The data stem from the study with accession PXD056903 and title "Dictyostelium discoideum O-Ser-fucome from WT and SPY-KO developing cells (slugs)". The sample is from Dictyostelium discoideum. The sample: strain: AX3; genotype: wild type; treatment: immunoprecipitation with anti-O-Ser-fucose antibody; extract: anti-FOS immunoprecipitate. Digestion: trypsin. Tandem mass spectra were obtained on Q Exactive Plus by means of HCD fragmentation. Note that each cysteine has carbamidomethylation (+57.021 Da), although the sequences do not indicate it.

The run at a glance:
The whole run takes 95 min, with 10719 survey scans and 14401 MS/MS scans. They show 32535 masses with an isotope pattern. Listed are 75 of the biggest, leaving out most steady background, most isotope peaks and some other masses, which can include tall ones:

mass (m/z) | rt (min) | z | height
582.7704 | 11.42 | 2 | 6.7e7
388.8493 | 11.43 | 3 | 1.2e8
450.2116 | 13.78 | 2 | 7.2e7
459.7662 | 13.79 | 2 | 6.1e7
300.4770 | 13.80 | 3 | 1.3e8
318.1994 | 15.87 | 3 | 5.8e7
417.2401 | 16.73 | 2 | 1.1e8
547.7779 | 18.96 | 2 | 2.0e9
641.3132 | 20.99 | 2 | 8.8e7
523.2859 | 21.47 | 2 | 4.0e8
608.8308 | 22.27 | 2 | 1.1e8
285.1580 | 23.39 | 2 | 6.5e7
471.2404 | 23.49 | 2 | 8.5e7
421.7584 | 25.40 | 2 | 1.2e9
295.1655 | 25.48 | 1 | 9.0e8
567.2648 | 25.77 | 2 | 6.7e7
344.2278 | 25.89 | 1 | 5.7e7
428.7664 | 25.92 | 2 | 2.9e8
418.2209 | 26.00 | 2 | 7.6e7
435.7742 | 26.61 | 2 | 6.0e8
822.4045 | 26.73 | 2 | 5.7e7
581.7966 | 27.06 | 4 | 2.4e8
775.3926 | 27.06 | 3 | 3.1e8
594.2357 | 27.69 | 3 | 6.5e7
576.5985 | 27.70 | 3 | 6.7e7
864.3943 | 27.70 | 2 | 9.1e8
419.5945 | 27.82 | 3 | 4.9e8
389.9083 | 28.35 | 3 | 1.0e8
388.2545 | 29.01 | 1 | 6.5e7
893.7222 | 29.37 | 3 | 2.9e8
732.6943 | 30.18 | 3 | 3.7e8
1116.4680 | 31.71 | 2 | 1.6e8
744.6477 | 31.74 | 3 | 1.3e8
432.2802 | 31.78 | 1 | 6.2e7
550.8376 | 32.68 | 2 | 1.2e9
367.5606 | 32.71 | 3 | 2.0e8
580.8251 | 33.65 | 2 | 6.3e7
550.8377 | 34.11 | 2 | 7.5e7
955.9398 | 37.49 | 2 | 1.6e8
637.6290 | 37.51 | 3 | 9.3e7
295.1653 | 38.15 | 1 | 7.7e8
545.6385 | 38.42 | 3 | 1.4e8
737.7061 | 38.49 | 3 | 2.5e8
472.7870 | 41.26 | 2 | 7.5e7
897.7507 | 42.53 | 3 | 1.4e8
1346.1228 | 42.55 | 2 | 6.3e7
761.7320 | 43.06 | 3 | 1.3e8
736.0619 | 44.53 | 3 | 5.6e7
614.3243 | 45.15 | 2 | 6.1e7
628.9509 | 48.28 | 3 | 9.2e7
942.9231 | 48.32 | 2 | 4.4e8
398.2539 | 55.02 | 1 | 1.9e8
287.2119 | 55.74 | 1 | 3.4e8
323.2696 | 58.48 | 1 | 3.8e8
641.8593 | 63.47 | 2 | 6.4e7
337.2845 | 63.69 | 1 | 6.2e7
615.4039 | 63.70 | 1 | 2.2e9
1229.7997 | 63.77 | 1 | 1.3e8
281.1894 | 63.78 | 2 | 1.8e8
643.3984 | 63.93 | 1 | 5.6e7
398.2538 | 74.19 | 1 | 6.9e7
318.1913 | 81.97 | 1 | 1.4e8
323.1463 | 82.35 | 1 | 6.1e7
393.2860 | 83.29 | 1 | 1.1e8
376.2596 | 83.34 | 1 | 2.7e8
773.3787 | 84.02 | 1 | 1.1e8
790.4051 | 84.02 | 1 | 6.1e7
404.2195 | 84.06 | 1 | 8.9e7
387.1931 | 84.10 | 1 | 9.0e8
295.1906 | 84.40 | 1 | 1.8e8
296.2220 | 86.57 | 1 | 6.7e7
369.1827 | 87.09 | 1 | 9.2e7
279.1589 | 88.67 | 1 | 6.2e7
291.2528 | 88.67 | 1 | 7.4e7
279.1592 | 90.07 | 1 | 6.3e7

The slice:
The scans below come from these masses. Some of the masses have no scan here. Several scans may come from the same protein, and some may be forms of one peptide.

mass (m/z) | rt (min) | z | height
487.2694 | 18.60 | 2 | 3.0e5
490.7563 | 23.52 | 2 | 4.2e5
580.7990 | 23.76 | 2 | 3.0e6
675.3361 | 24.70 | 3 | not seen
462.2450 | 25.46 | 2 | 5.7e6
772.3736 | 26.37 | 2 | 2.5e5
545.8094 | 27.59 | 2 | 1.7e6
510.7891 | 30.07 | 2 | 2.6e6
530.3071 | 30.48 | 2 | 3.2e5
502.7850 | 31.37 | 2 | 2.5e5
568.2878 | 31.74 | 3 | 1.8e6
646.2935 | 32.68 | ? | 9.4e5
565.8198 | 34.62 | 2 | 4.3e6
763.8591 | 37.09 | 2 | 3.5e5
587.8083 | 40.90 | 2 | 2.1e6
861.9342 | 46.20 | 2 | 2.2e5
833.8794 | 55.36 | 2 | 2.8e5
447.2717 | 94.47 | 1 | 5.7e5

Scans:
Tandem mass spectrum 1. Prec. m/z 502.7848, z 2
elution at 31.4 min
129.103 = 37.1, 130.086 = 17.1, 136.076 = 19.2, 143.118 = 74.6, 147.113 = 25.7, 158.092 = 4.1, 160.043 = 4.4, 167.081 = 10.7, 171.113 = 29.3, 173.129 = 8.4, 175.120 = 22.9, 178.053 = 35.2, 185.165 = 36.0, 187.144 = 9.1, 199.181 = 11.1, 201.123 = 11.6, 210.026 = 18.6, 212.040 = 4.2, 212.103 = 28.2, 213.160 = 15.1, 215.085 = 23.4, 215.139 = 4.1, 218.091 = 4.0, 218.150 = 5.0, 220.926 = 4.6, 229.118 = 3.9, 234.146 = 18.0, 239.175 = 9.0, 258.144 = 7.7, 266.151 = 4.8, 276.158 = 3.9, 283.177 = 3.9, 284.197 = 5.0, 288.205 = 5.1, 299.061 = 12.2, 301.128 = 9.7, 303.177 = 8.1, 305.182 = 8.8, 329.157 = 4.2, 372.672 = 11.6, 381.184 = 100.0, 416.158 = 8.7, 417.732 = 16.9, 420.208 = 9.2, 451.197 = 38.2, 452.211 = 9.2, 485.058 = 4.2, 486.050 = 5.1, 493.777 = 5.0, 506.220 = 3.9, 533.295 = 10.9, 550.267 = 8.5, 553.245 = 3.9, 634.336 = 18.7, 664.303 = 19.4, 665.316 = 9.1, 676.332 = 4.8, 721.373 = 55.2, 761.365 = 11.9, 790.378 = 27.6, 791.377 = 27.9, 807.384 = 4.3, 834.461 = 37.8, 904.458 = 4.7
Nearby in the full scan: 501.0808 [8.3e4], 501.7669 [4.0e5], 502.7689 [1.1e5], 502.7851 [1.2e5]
Ion assignments: y_1 = 147.11 | y_2 = 234.15 | y_3 = 305.18 | y_4 = 420.21 | y_5 = 533.30 | y_6 = 634.34 | y_7 = 721.37 | y_8 = 834.46 | y_8^2+ = 417.73 | b_2 = 171.11 | b_3 = 284.20 | y_1-18 = 129.10 | y_1-17 = 130.09 | y_5-18^2+ = 258.14 | a_2 = 143.12 | precursor-18^2+ = 493.78
ID: GILSTIDASK
ID confidence: 99%
Runners-up: nothing close
From: Adenylate kinase (adkA, Q54QJ9)

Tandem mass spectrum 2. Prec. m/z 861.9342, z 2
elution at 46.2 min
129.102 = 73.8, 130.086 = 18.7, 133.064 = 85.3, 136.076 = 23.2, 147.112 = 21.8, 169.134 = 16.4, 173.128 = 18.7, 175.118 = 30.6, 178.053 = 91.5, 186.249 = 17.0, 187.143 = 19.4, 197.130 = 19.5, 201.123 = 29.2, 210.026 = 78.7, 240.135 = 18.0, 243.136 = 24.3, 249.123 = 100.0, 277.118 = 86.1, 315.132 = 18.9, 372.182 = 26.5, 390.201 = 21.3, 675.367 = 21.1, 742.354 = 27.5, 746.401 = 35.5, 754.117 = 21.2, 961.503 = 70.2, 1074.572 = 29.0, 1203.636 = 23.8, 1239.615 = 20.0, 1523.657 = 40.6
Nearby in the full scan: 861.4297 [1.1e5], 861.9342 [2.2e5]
Ion assignments: y_1 = 147.11 | y_6 = 675.37 | y_7 = 746.40 | y_9 = 961.50 | y_10 = 1074.57 | y_11 = 1203.64 | b_2 = 277.12 | b_3 = 390.20 | y_1-18 = 129.10 | y_1-17 = 130.09 | a_2 = 249.12 | int NEA = 315.13
ID: EFLEELTNATNEAIK as its M+1 isotope
ID confidence: 99%
Runners-up: nothing close
From: Calcium-binding protein 4b (cbpD2, Q9GYD9)

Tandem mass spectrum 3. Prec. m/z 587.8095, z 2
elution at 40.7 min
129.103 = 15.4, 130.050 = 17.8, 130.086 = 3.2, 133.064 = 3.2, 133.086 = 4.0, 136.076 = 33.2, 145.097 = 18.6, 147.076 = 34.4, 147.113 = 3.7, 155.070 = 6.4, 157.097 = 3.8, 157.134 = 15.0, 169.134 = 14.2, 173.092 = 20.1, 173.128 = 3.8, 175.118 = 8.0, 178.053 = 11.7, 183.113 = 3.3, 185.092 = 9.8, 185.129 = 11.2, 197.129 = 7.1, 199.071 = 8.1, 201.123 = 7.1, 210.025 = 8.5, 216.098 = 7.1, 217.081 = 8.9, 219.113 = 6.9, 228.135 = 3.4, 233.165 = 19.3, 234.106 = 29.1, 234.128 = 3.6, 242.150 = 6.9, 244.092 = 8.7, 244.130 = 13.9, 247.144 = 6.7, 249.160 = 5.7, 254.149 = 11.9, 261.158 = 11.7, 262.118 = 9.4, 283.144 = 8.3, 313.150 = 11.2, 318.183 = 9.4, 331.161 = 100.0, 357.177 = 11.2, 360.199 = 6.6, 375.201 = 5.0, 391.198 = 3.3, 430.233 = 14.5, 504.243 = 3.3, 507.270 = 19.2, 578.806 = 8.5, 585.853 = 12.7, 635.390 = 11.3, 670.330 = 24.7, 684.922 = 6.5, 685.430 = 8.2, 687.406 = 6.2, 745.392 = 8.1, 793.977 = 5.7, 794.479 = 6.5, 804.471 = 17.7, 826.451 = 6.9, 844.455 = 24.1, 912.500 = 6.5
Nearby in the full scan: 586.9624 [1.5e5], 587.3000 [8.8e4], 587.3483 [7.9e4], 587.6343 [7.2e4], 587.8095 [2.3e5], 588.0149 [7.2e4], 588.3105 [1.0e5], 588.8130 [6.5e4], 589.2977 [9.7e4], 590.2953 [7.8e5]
Ion assignments: y_1 = 147.08 | y_2 = 234.11 | y_3 = 331.16 | y_4 = 430.23 | b_2 = 261.16 | b_3 = 318.18 | b_5 = 504.24 | b_7 = 745.39 | b_8 = 844.46 | y_1-17 = 130.05 | y_2-18 = 216.10 | y_2-17 = 217.08 | y_3-18 = 313.15 | b_8-18 = 826.45 | a_2 = 233.17 | precursor-18^2+ = 578.81 | int PS-28 = 157.10 | int VP-28 = 169.13 | int PS = 185.09 | int VP = 197.13 | int QV = 228.14 | int LQ = 242.15 | int GAD = 244.09 | int DLQ = 357.18
ID: FIGADLQVPSQ
ID confidence: 99%
Runners-up: nothing close
From: Calcium-binding EF-hand domain-containing protein (DDB_G0279681, Q1ZXH5)

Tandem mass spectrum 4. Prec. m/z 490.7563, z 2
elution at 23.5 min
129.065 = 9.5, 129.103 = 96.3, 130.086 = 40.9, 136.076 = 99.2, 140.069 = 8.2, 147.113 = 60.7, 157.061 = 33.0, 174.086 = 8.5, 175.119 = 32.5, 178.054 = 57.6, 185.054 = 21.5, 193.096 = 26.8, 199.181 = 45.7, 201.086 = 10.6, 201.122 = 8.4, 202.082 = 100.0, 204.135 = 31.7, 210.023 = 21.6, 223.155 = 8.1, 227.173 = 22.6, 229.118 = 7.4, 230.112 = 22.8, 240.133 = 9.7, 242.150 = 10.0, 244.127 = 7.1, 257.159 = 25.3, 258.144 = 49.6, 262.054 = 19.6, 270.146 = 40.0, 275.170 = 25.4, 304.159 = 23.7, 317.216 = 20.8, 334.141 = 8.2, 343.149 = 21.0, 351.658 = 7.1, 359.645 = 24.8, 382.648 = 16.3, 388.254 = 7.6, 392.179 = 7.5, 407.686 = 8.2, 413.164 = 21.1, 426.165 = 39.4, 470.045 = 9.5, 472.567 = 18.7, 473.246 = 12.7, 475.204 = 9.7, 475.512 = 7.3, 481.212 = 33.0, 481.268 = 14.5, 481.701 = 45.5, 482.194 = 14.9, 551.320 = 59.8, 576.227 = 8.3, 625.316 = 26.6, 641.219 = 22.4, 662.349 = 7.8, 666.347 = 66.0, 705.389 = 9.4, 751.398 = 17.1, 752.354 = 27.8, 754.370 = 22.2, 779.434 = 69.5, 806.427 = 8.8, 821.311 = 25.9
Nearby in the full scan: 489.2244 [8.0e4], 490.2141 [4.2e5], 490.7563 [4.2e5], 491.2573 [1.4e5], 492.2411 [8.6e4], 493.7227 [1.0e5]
Ion assignments: y_1 = 147.11 | y_2 = 275.17 | y_3 = 388.25 | y_4 = 551.32 | y_5 = 666.35 | y_6 = 779.43 | b_2 = 202.08 | y_1-18 = 129.10 | y_1-17 = 130.09 | y_2-18 = 257.16 | y_2-17 = 258.14 | b_2-17 = 185.05 | b_4-17 = 413.16 | b_5-17 = 576.23 | a_2 = 174.09 | int LDY = 392.18 | immonium Y = 136.08
ID: SNLDYIQK
ID confidence: 99%
Runners-up: nothing close
From: Uncharacterized protein (DDB_G0288925, Q54I88)

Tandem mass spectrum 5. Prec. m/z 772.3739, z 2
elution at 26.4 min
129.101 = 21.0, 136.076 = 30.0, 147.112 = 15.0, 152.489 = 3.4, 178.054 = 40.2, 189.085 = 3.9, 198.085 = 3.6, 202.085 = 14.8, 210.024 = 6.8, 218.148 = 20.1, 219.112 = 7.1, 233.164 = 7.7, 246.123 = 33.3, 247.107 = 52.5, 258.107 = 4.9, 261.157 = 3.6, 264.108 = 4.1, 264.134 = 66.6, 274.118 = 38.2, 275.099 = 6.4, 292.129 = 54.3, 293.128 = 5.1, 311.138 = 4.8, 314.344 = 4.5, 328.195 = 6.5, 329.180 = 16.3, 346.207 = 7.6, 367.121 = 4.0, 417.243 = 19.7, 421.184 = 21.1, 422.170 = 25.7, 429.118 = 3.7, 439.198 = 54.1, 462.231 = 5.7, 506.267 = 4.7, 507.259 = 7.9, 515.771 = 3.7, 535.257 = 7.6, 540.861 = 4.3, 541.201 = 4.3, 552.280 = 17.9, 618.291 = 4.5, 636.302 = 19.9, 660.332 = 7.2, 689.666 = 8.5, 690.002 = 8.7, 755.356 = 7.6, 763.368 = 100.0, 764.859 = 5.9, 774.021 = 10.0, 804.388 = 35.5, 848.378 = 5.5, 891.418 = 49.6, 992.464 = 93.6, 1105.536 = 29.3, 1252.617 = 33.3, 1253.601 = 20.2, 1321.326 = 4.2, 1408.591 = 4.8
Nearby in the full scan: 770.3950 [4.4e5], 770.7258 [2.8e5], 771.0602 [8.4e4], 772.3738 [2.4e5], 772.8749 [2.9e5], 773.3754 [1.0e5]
Ion assignments: y_1 = 147.11 | y_2 = 218.15 | y_3 = 346.21 | y_4 = 417.24 | y_6 = 660.33 | y_8 = 804.39 | y_9 = 891.42 | y_10 = 992.46 | y_11 = 1105.54 | y_12 = 1252.62 | b_2 = 292.13 | b_3 = 439.20 | b_4 = 552.28 | y_1-18 = 129.10 | y_3-17 = 329.18 | y_12-17^2+ = 618.29 | b_2-18 = 274.12 | b_2-17 = 275.10 | b_3-18 = 421.18 | b_3-17 = 422.17 | b_4-17 = 535.26 | b_5-17 = 636.30 | a_2 = 264.13 | precursor-18^2+ = 763.37 | int TS = 189.09 | int YF = 311.14 | immonium Y = 136.08
ID: QYFITSGSNEAQAK
ID confidence: 99%
Runners-up: nothing close
From: Calcium-binding protein 4b (cbpD2, Q9GYD9)

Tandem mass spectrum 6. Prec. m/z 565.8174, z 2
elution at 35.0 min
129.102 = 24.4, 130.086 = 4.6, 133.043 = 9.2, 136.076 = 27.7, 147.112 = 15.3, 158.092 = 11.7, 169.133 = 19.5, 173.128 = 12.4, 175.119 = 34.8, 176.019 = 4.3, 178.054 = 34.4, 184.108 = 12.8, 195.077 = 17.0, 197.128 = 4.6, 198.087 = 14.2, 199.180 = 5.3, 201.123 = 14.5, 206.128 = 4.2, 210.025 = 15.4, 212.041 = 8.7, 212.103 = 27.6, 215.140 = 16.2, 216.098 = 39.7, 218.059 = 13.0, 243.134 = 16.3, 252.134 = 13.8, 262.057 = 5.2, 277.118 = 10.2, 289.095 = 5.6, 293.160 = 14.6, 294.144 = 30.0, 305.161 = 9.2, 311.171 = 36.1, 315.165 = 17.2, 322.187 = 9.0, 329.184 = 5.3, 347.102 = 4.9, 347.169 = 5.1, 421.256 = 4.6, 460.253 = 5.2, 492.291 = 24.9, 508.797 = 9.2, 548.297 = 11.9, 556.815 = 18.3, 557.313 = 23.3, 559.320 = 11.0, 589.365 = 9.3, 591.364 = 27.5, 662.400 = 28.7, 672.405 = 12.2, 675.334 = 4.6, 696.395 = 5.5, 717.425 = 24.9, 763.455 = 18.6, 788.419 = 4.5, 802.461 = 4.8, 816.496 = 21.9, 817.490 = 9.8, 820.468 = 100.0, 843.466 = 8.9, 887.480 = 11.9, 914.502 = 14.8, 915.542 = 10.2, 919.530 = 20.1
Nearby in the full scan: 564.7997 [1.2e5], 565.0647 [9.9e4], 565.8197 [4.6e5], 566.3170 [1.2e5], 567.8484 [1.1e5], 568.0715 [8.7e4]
Ion assignments: y_1 = 175.12 | y_2 = 322.19 | y_3 = 421.26 | y_4 = 492.29 | y_5 = 591.36 | y_6 = 662.40 | y_8 = 820.47 | y_9 = 919.53 | y_10^2+ = 508.80 | b_2 = 212.10 | b_3 = 311.17 | y_1-17 = 158.09 | y_2-17 = 305.16 | y_8-18 = 802.46 | b_2-17 = 195.08 | b_3-18 = 293.16 | b_3-17 = 294.14 | a_2 = 184.11 | precursor-18^2+ = 556.82 | precursor-17^2+ = 557.31 | int PV-28 = 169.13 | int PV = 197.13 | int VGTA = 329.18
ID: NPVGTAVAVFR
ID confidence: 99%
Runners-up: nothing close
From: Calcium-binding EF-hand domain-containing protein (DDB_G0279681, Q1ZXH5)

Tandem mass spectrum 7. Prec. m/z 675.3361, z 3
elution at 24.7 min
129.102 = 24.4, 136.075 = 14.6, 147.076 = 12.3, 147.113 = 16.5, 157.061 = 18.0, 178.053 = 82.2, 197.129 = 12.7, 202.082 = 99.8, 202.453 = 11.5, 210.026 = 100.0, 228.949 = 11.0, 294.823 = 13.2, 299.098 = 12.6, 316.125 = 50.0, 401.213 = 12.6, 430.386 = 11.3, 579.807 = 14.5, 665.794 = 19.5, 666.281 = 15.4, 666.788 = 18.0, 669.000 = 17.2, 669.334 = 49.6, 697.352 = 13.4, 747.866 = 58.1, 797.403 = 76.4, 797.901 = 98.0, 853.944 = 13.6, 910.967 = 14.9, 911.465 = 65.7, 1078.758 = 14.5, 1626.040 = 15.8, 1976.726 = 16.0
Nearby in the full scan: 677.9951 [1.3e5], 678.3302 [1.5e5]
Ion assignments: y_1 = 147.11 | y_11^2+ = 697.35 | y_12^2+ = 747.87 | y_13^2+ = 797.40 | y_14^2+ = 853.94 | y_15^2+ = 910.97 | b_2 = 202.08 | b_3 = 316.13 | y_1-18 = 129.10 | b_3-17 = 299.10 | precursor-17^3+ = 669.00 | immonium Y = 136.08 | precursor-17^3+ isotope = 669.33 | y_13^2+ isotope = 797.90 | y_15^2+ isotope = 911.47
ID: SNNLVTQQQIDDYNNKK as its M+2 isotope
ID confidence: 90%
Runners-up: nothing close
From: Fucosyltransferase (fut11, Q55FA8)

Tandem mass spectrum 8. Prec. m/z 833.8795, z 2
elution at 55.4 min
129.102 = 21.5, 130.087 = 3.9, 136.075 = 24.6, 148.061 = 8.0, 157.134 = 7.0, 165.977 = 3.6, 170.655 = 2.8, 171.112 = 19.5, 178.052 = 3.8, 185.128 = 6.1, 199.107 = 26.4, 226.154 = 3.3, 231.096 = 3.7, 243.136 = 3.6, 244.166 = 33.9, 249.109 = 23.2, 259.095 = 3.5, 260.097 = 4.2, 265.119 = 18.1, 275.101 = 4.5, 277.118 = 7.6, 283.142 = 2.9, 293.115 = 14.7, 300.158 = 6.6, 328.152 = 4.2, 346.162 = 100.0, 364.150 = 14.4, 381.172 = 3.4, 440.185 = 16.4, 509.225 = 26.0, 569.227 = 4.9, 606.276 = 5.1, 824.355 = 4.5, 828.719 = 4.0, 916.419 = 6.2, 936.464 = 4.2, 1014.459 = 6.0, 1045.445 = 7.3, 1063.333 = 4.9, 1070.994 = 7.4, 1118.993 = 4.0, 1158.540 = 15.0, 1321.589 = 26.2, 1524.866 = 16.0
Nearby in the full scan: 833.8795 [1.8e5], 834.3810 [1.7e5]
Ion assignments: y_1 = 148.06 | y_2 = 249.11 | y_3 = 346.16 | y_4 = 509.23 | b_2 = 293.12 | b_3 = 364.15 | b_5 = 606.28 | b_7 = 916.42 | b_8 = 1045.45 | b_9 = 1158.54 | b_10 = 1321.59 | y_2-18 = 231.10 | y_3-18 = 328.15 | b_2-18 = 275.10 | a_2 = 265.12 | int AI-28 = 157.13 | int PT-28 = 171.11 | int AI = 185.13 | int PT = 199.11 | int IE = 243.14 | int FE = 277.12 | int EYF = 440.19 | int EYFE = 569.23 | immonium Y = 136.08
ID: EYAIEYFEIYPTE
ID confidence: 99%
Runners-up: nothing close
From: Calcium-binding protein 4b (cbpD2, Q9GYD9)

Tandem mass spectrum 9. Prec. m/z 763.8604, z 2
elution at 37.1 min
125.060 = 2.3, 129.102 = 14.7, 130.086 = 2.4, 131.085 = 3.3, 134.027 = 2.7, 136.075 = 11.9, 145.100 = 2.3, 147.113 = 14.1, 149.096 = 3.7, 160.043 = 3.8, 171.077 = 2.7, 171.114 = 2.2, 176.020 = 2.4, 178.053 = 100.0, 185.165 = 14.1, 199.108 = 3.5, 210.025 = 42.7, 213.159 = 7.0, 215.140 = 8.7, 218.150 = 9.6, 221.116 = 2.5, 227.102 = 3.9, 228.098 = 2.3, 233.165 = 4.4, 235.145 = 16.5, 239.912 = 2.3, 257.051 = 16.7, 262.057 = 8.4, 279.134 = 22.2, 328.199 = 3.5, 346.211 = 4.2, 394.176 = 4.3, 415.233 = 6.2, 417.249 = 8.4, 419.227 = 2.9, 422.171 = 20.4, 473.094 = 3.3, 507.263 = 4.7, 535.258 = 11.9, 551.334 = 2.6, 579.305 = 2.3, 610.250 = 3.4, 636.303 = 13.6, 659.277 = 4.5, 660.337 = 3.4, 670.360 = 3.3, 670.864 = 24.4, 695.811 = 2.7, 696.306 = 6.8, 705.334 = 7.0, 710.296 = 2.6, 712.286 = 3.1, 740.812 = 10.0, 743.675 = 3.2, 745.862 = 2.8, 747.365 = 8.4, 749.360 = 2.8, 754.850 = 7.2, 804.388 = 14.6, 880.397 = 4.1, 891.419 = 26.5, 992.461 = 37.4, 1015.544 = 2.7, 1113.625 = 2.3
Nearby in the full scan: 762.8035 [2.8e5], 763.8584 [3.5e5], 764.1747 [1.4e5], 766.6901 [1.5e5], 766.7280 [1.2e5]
Compared with scan 5, this peptide measures about 17.03 Da lighter. The peaks in common include that scan's y_1, y_2, y_3, y_4, y_6, y_8, y_9 and y_10. Shifted by that mass: scan 5's b_3 to 422.17, b_4 to 535.26.
Ion assignments: y_1 = 147.11 | y_2 = 218.15 | y_3 = 346.21 | y_4 = 417.25 | y_6 = 660.34 | y_7 = 747.37 | y_8 = 804.39 | y_9 = 891.42 | y_10 = 992.46 | b_3 = 422.17 | b_4 = 535.26 | b_5 = 636.30 | y_1-18 = 129.10 | y_1-17 = 130.09 | y_3-18 = 328.20 | b_6-18 = 705.33 | a_3 = 394.18 | a_4 = 507.26 | precursor-18^2+ = 754.85 | immonium Y = 136.08
ID: (-17.03)-QYFITSGSNEAQAK
ID confidence: 99%
Runners-up: nothing close
From: Calcium-binding protein 4b (cbpD2, Q9GYD9)

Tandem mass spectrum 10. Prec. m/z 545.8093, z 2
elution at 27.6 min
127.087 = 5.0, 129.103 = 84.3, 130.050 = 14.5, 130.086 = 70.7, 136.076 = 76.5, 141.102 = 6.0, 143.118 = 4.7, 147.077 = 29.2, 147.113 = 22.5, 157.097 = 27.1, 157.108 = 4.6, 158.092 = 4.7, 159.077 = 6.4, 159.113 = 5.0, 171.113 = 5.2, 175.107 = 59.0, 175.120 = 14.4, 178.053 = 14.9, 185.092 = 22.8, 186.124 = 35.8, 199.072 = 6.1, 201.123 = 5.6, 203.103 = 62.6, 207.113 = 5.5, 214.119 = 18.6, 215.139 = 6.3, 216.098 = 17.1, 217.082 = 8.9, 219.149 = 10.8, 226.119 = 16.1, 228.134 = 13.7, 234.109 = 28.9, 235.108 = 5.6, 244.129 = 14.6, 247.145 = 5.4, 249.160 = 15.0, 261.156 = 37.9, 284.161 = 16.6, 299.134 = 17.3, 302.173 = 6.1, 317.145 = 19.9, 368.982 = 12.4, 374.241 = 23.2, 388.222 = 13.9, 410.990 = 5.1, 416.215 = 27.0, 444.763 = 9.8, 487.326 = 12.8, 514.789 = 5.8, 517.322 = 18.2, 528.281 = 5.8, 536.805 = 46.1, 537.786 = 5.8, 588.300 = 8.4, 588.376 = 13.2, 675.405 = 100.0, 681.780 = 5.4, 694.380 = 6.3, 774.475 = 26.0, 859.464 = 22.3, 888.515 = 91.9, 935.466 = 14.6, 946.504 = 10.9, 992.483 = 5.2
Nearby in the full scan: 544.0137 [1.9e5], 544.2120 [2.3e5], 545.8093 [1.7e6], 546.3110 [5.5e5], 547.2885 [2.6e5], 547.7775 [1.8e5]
Ion assignments: y_1 = 147.11 | y_2 = 261.16 | y_3 = 374.24 | y_4 = 487.33 | y_5 = 588.38 | y_6 = 675.41 | y_7 = 774.48 | y_8 = 888.52 | y_8^2+ = 444.76 | b_2 = 203.10 | b_3 = 317.15 | b_4 = 416.22 | y_1-18 = 129.10 | y_1-17 = 130.09 | y_2-17 = 244.13 | b_2-18 = 185.09 | b_3-18 = 299.13 | a_2 = 175.11 | a_4 = 388.22 | precursor-18^2+ = 536.81 | int NV-28 = 186.12 | int NV = 214.12 | int TL = 215.14 | int TN = 216.10 | int LN = 228.13 | int STL-18 = 284.16 | int STL = 302.17
ID: TTNVSTLLNK
ID confidence: 99%
Runners-up: nothing close
From: Uncharacterized protein (DDB_G0288925, Q54I88)

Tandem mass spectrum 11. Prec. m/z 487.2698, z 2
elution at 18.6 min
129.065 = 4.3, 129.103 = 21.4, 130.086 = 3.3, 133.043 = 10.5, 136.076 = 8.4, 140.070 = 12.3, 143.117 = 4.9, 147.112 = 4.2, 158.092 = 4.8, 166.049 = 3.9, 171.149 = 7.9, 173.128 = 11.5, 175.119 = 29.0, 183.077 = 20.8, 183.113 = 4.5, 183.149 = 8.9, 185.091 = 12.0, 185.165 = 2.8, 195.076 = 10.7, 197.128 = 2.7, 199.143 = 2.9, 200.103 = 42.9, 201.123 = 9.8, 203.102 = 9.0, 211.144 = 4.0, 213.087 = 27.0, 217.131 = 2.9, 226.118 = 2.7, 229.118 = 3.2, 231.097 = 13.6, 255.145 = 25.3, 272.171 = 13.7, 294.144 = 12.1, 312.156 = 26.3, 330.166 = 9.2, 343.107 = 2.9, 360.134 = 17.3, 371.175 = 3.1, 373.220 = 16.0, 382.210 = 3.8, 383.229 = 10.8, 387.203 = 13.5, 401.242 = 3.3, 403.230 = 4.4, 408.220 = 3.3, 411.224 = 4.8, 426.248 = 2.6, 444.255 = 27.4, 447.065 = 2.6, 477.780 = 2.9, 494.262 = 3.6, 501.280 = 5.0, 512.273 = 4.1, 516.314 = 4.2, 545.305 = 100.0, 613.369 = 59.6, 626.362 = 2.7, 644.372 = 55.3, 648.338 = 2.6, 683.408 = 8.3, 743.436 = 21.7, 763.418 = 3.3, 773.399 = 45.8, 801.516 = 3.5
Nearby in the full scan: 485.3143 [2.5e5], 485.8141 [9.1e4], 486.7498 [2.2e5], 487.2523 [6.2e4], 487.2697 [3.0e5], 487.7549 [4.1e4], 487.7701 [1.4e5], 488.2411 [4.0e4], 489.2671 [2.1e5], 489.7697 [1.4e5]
Ion assignments: y_1 = 175.12 | y_2 = 272.17 | y_3 = 373.22 | y_4 = 444.26 | y_5 = 545.31 | y_6 = 644.37 | y_7 = 743.44 | b_2 = 231.10 | b_3 = 330.17 | y_1-17 = 158.09 | y_2-17 = 255.15 | y_4-18 = 426.25 | y_6-18 = 626.36 | b_2-18 = 213.09 | b_3-18 = 312.16 | b_4-18 = 411.22 | b_5-18 = 512.27 | a_2 = 203.10 | int VV-28 = 171.15 | int TV-28 = 173.13 | int TV-18 = 183.11 | int VV = 199.14 | int TV = 201.12 | int TVVT = 401.24
ID: ETVVTATPR
ID confidence: 99%
Runners-up: nothing close
From: Serine/threonine-protein phosphatase 2A regulatory subunit phr2AB (phr2aB, Q54Q99)
Probable co-eluting peptide: AQCPIVER [z=2] - b_2 = 200.10 | b_3 = 360.13 | y_3 = 403.23 | y_4 = 516.31 | y_5 = 613.37 | y_6 = 773.40

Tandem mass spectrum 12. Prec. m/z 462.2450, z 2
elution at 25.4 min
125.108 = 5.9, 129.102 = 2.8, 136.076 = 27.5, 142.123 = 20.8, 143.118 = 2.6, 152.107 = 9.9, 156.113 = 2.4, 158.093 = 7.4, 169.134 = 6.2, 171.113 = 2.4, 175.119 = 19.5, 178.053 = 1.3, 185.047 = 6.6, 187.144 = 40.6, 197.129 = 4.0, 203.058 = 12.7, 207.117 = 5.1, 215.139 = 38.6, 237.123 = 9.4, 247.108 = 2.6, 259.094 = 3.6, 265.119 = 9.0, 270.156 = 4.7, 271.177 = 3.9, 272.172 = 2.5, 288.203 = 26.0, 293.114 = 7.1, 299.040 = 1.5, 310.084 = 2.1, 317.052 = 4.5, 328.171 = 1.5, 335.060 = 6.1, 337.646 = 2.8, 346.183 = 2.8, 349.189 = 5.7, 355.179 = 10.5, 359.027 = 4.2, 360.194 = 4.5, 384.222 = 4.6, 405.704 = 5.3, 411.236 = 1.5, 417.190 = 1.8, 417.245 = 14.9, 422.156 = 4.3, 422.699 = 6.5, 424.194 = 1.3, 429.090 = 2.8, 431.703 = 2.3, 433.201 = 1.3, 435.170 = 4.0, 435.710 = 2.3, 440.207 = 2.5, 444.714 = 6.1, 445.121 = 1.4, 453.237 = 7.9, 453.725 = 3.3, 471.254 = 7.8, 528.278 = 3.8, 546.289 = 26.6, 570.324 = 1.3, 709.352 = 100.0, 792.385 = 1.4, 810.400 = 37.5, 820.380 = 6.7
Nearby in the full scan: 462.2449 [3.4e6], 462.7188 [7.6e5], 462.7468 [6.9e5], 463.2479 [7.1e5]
Ion assignments: y_1 = 175.12 | y_2 = 288.20 | y_3 = 417.25 | y_4 = 546.29 | y_5 = 709.35 | y_5^2+ = 355.18 | y_6 = 810.40 | y_6^2+ = 405.70 | b_2 = 215.14 | y_1-17 = 158.09 | y_2-17 = 271.18 | y_4-18 = 528.28 | y_6-18 = 792.39 | b_2-18 = 197.13 | b_3-18 = 360.19 | a_2 = 187.14 | precursor-18^2+ = 453.24 | int TY-28 = 237.12 | int TY-18 = 247.11 | int EE = 259.09 | int TY = 265.12 | int YE = 293.11 | int YEE = 422.16 | immonium Y = 136.08
ID: LTYEEIR
ID confidence: 99%
Runners-up: nothing close
From: Calcium-binding EF-hand domain-containing protein (DDB_G0279681, Q1ZXH5)

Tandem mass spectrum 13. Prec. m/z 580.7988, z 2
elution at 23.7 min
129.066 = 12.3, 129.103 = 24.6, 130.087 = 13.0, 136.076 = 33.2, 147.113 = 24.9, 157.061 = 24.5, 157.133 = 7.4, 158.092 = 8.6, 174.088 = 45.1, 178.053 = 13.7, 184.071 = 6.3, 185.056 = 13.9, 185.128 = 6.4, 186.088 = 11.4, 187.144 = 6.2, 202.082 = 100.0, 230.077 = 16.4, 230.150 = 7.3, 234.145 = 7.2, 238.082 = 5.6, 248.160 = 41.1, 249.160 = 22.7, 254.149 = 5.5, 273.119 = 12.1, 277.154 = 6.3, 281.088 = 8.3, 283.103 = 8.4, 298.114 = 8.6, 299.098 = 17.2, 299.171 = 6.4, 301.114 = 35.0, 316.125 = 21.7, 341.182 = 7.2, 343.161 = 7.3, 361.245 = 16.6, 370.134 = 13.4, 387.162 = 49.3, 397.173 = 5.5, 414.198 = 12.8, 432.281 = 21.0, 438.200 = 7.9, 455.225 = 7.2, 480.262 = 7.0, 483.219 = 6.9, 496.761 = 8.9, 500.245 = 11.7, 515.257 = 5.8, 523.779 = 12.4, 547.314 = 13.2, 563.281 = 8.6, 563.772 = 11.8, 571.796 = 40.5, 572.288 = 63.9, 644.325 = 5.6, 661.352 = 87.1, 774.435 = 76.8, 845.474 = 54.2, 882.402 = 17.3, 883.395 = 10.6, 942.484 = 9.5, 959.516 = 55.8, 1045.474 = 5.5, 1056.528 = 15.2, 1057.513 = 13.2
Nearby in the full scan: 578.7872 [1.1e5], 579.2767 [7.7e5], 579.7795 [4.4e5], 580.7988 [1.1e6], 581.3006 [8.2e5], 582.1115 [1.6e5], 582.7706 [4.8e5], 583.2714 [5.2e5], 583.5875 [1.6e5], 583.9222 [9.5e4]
Ion assignments: y_1 = 147.11 | y_2 = 248.16 | y_3 = 361.25 | y_4 = 432.28 | y_5 = 547.31 | y_6 = 661.35 | y_7 = 774.44 | y_8 = 845.47 | y_9 = 959.52 | y_9^2+ = 480.26 | y_10^2+ = 523.78 | b_2 = 202.08 | b_3 = 316.13 | b_4 = 387.16 | b_5 = 500.25 | y_1-18 = 129.10 | y_1-17 = 130.09 | y_2-18 = 230.15 | y_6-17 = 644.33 | y_9-17 = 942.48 | b_2-18 = 184.07 | b_2-17 = 185.06 | b_3-18 = 298.11 | b_3-17 = 299.10 | b_4-17 = 370.13 | b_5-17 = 483.22 | a_2 = 174.09 | precursor-18^2+ = 571.80 | precursor-17^2+ = 572.29 | int AI-28 = 157.13 | int NA-28 = 158.09 | int AI = 185.13 | int NA = 186.09 | int ND = 230.08 | int SNA = 273.12 | int NAI = 299.17 | int NDA = 301.11 | int IND = 343.16 | int AIND = 414.20
ID: NSNAINDALTK
ID confidence: 99%
Runners-up: nothing close
From: Calcium-binding EF-hand domain-containing protein (DDB_G0279681, Q1ZXH5)

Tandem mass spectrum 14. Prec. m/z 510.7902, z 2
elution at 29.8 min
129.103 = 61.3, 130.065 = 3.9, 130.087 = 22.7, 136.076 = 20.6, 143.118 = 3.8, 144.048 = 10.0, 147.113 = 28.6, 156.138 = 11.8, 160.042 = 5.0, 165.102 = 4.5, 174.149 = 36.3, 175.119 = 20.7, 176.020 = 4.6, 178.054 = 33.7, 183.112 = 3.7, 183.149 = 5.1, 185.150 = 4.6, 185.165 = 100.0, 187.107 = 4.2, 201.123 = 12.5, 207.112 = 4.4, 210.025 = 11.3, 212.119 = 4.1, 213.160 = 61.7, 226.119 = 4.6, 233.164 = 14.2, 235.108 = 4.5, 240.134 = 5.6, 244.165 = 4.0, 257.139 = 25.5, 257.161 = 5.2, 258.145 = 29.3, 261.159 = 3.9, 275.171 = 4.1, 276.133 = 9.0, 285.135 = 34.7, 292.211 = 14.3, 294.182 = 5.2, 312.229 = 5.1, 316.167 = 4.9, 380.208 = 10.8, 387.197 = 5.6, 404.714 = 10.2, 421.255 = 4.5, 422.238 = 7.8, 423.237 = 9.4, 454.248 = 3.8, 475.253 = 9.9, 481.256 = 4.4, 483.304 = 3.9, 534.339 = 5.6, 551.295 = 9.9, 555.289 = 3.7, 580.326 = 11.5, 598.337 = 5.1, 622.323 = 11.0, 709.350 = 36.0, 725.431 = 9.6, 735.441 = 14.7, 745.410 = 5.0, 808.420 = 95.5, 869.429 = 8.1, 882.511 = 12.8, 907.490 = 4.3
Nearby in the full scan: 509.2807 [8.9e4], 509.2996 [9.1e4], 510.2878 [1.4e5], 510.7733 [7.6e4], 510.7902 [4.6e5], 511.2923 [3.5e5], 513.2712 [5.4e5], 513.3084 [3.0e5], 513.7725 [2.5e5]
Ion assignments: y_1 = 147.11 | y_4 = 475.25 | y_5 = 622.32 | y_6 = 709.35 | y_7 = 808.42 | y_7^2+ = 404.71 | y_8 = 907.49 | y_8^2+ = 454.25 | b_2 = 213.16 | b_3 = 312.23 | y_1-18 = 129.10 | y_1-17 = 130.09 | y_2-18 = 258.15 | a_2 = 185.17 | int VS = 187.11 | int SF-28 = 207.11 | int SF = 235.11
ID: LVVSFAQEK
ID confidence: 95%
Runners-up: LVVSFAEQK (5%)
From: RNA-binding region RNP-1 domain-containing protein (DDB_G0287335, Q54KH9)
Probable co-eluting peptide: HFLTVFQK [z=2] - y_2 = 275.17 | b_2 = 285.14 | y_3 = 422.24 | b_5 = 598.34 | y_6 = 735.44 | y_7 = 882.51

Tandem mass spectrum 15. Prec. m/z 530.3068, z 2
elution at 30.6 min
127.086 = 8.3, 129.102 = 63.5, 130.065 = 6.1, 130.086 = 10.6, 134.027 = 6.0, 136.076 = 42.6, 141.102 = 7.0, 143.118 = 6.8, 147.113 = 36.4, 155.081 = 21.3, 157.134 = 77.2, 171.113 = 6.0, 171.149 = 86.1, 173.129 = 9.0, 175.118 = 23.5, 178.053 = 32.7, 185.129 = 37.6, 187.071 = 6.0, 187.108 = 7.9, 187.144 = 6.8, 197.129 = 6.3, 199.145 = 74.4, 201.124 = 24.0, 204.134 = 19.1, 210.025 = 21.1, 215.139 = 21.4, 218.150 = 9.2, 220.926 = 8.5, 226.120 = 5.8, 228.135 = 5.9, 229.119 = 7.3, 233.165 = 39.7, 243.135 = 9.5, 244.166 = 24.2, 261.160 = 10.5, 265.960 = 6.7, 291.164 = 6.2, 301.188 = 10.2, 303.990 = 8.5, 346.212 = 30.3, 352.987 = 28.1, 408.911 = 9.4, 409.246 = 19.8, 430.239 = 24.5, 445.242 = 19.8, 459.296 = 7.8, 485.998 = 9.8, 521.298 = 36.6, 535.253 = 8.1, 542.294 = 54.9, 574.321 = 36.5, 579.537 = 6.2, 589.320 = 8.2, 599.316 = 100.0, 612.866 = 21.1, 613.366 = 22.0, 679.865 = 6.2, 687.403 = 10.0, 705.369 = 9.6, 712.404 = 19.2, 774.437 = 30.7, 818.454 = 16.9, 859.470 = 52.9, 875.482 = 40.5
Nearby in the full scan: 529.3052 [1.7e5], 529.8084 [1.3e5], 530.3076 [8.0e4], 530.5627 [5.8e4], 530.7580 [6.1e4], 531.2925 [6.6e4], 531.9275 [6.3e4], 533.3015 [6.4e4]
Ion assignments: y_1 = 147.11 | y_2 = 204.13 | y_3 = 291.16 | y_5 = 445.24 | y_6 = 542.29 | y_7 = 599.32 | y_8 = 712.40 | y_9 = 859.47 | y_9^2+ = 430.24 | b_2 = 199.15 | b_3 = 346.21 | b_4 = 459.30 | b_6 = 613.37 | y_1-18 = 129.10 | y_1-17 = 130.09 | y_2-17 = 187.11 | a_2 = 171.15
ID: VVFIGPPGSGK as its M+2 isotope
ID confidence: 99%
Runners-up: nothing close
From: Adenylate kinase (adkA, Q54QJ9)

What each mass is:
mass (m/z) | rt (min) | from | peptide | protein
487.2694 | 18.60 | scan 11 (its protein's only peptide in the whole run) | ETVVTATPR | phr2aB (rests on one peptide)
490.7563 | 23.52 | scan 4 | SNLDYIQK | Uncharacterized protein (Q54I88)
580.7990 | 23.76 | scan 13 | NSNAINDALTK | Calcium-binding EF-hand domain-containing protein (Q1ZXH5)
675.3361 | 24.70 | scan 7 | SNNLVTQQQIDDYNNKK as its M+2 isotope | fut11
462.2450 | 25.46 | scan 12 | LTYEEIR | Calcium-binding EF-hand domain-containing protein (Q1ZXH5)
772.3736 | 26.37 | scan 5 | QYFITSGSNEAQAK | cbpD2
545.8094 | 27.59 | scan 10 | TTNVSTLLNK | Uncharacterized protein (Q54I88)
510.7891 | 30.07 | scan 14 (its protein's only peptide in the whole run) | LVVSFAQEK | RNA-binding region RNP-1 domain-containing protein (Q54KH9) (rests on one peptide)
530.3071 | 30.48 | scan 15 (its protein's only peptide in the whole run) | VVFIGPPGSGK as its M+2 isotope | adkA (rests on one peptide)
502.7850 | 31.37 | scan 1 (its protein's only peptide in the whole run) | GILSTIDASK | adkA (rests on one peptide)
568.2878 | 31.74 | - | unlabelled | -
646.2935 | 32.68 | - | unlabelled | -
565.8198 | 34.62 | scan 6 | NPVGTAVAVFR | Calcium-binding EF-hand domain-containing protein (Q1ZXH5)
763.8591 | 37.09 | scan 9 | (-17.03)-QYFITSGSNEAQAK | cbpD2
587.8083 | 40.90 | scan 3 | FIGADLQVPSQ | Calcium-binding EF-hand domain-containing protein (Q1ZXH5)
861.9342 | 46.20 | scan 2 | EFLEELTNATNEAIK as its M+1 isotope | cbpD2
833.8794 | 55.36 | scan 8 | EYAIEYFEIYPTE | cbpD2
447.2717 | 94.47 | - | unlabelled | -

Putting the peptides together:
- Scans 1 and 15: 2 peptides of Adenylate kinase (adkA, Q54QJ9). These scans cover residues 31-41 and 218-227 of its 276 residues.
- Scans 2, 5, 8 and 9: 3 peptides of Calcium-binding protein 4b (cbpD2, Q9GYD9). These scans cover residues 6-20, 112-125 and 150-162 of its 162 residues.
- Scans 3, 6, 12 and 13: 4 peptides of Calcium-binding EF-hand domain-containing protein (DDB_G0279681, Q1ZXH5). These scans cover residues 41-51, 61-67, 74-84 and 147-157 of its 157 residues.
- Scans 4 and 10: 2 peptides of Uncharacterized protein (DDB_G0288925, Q54I88). These scans cover residues 19-28 and 112-119 of its 132 residues.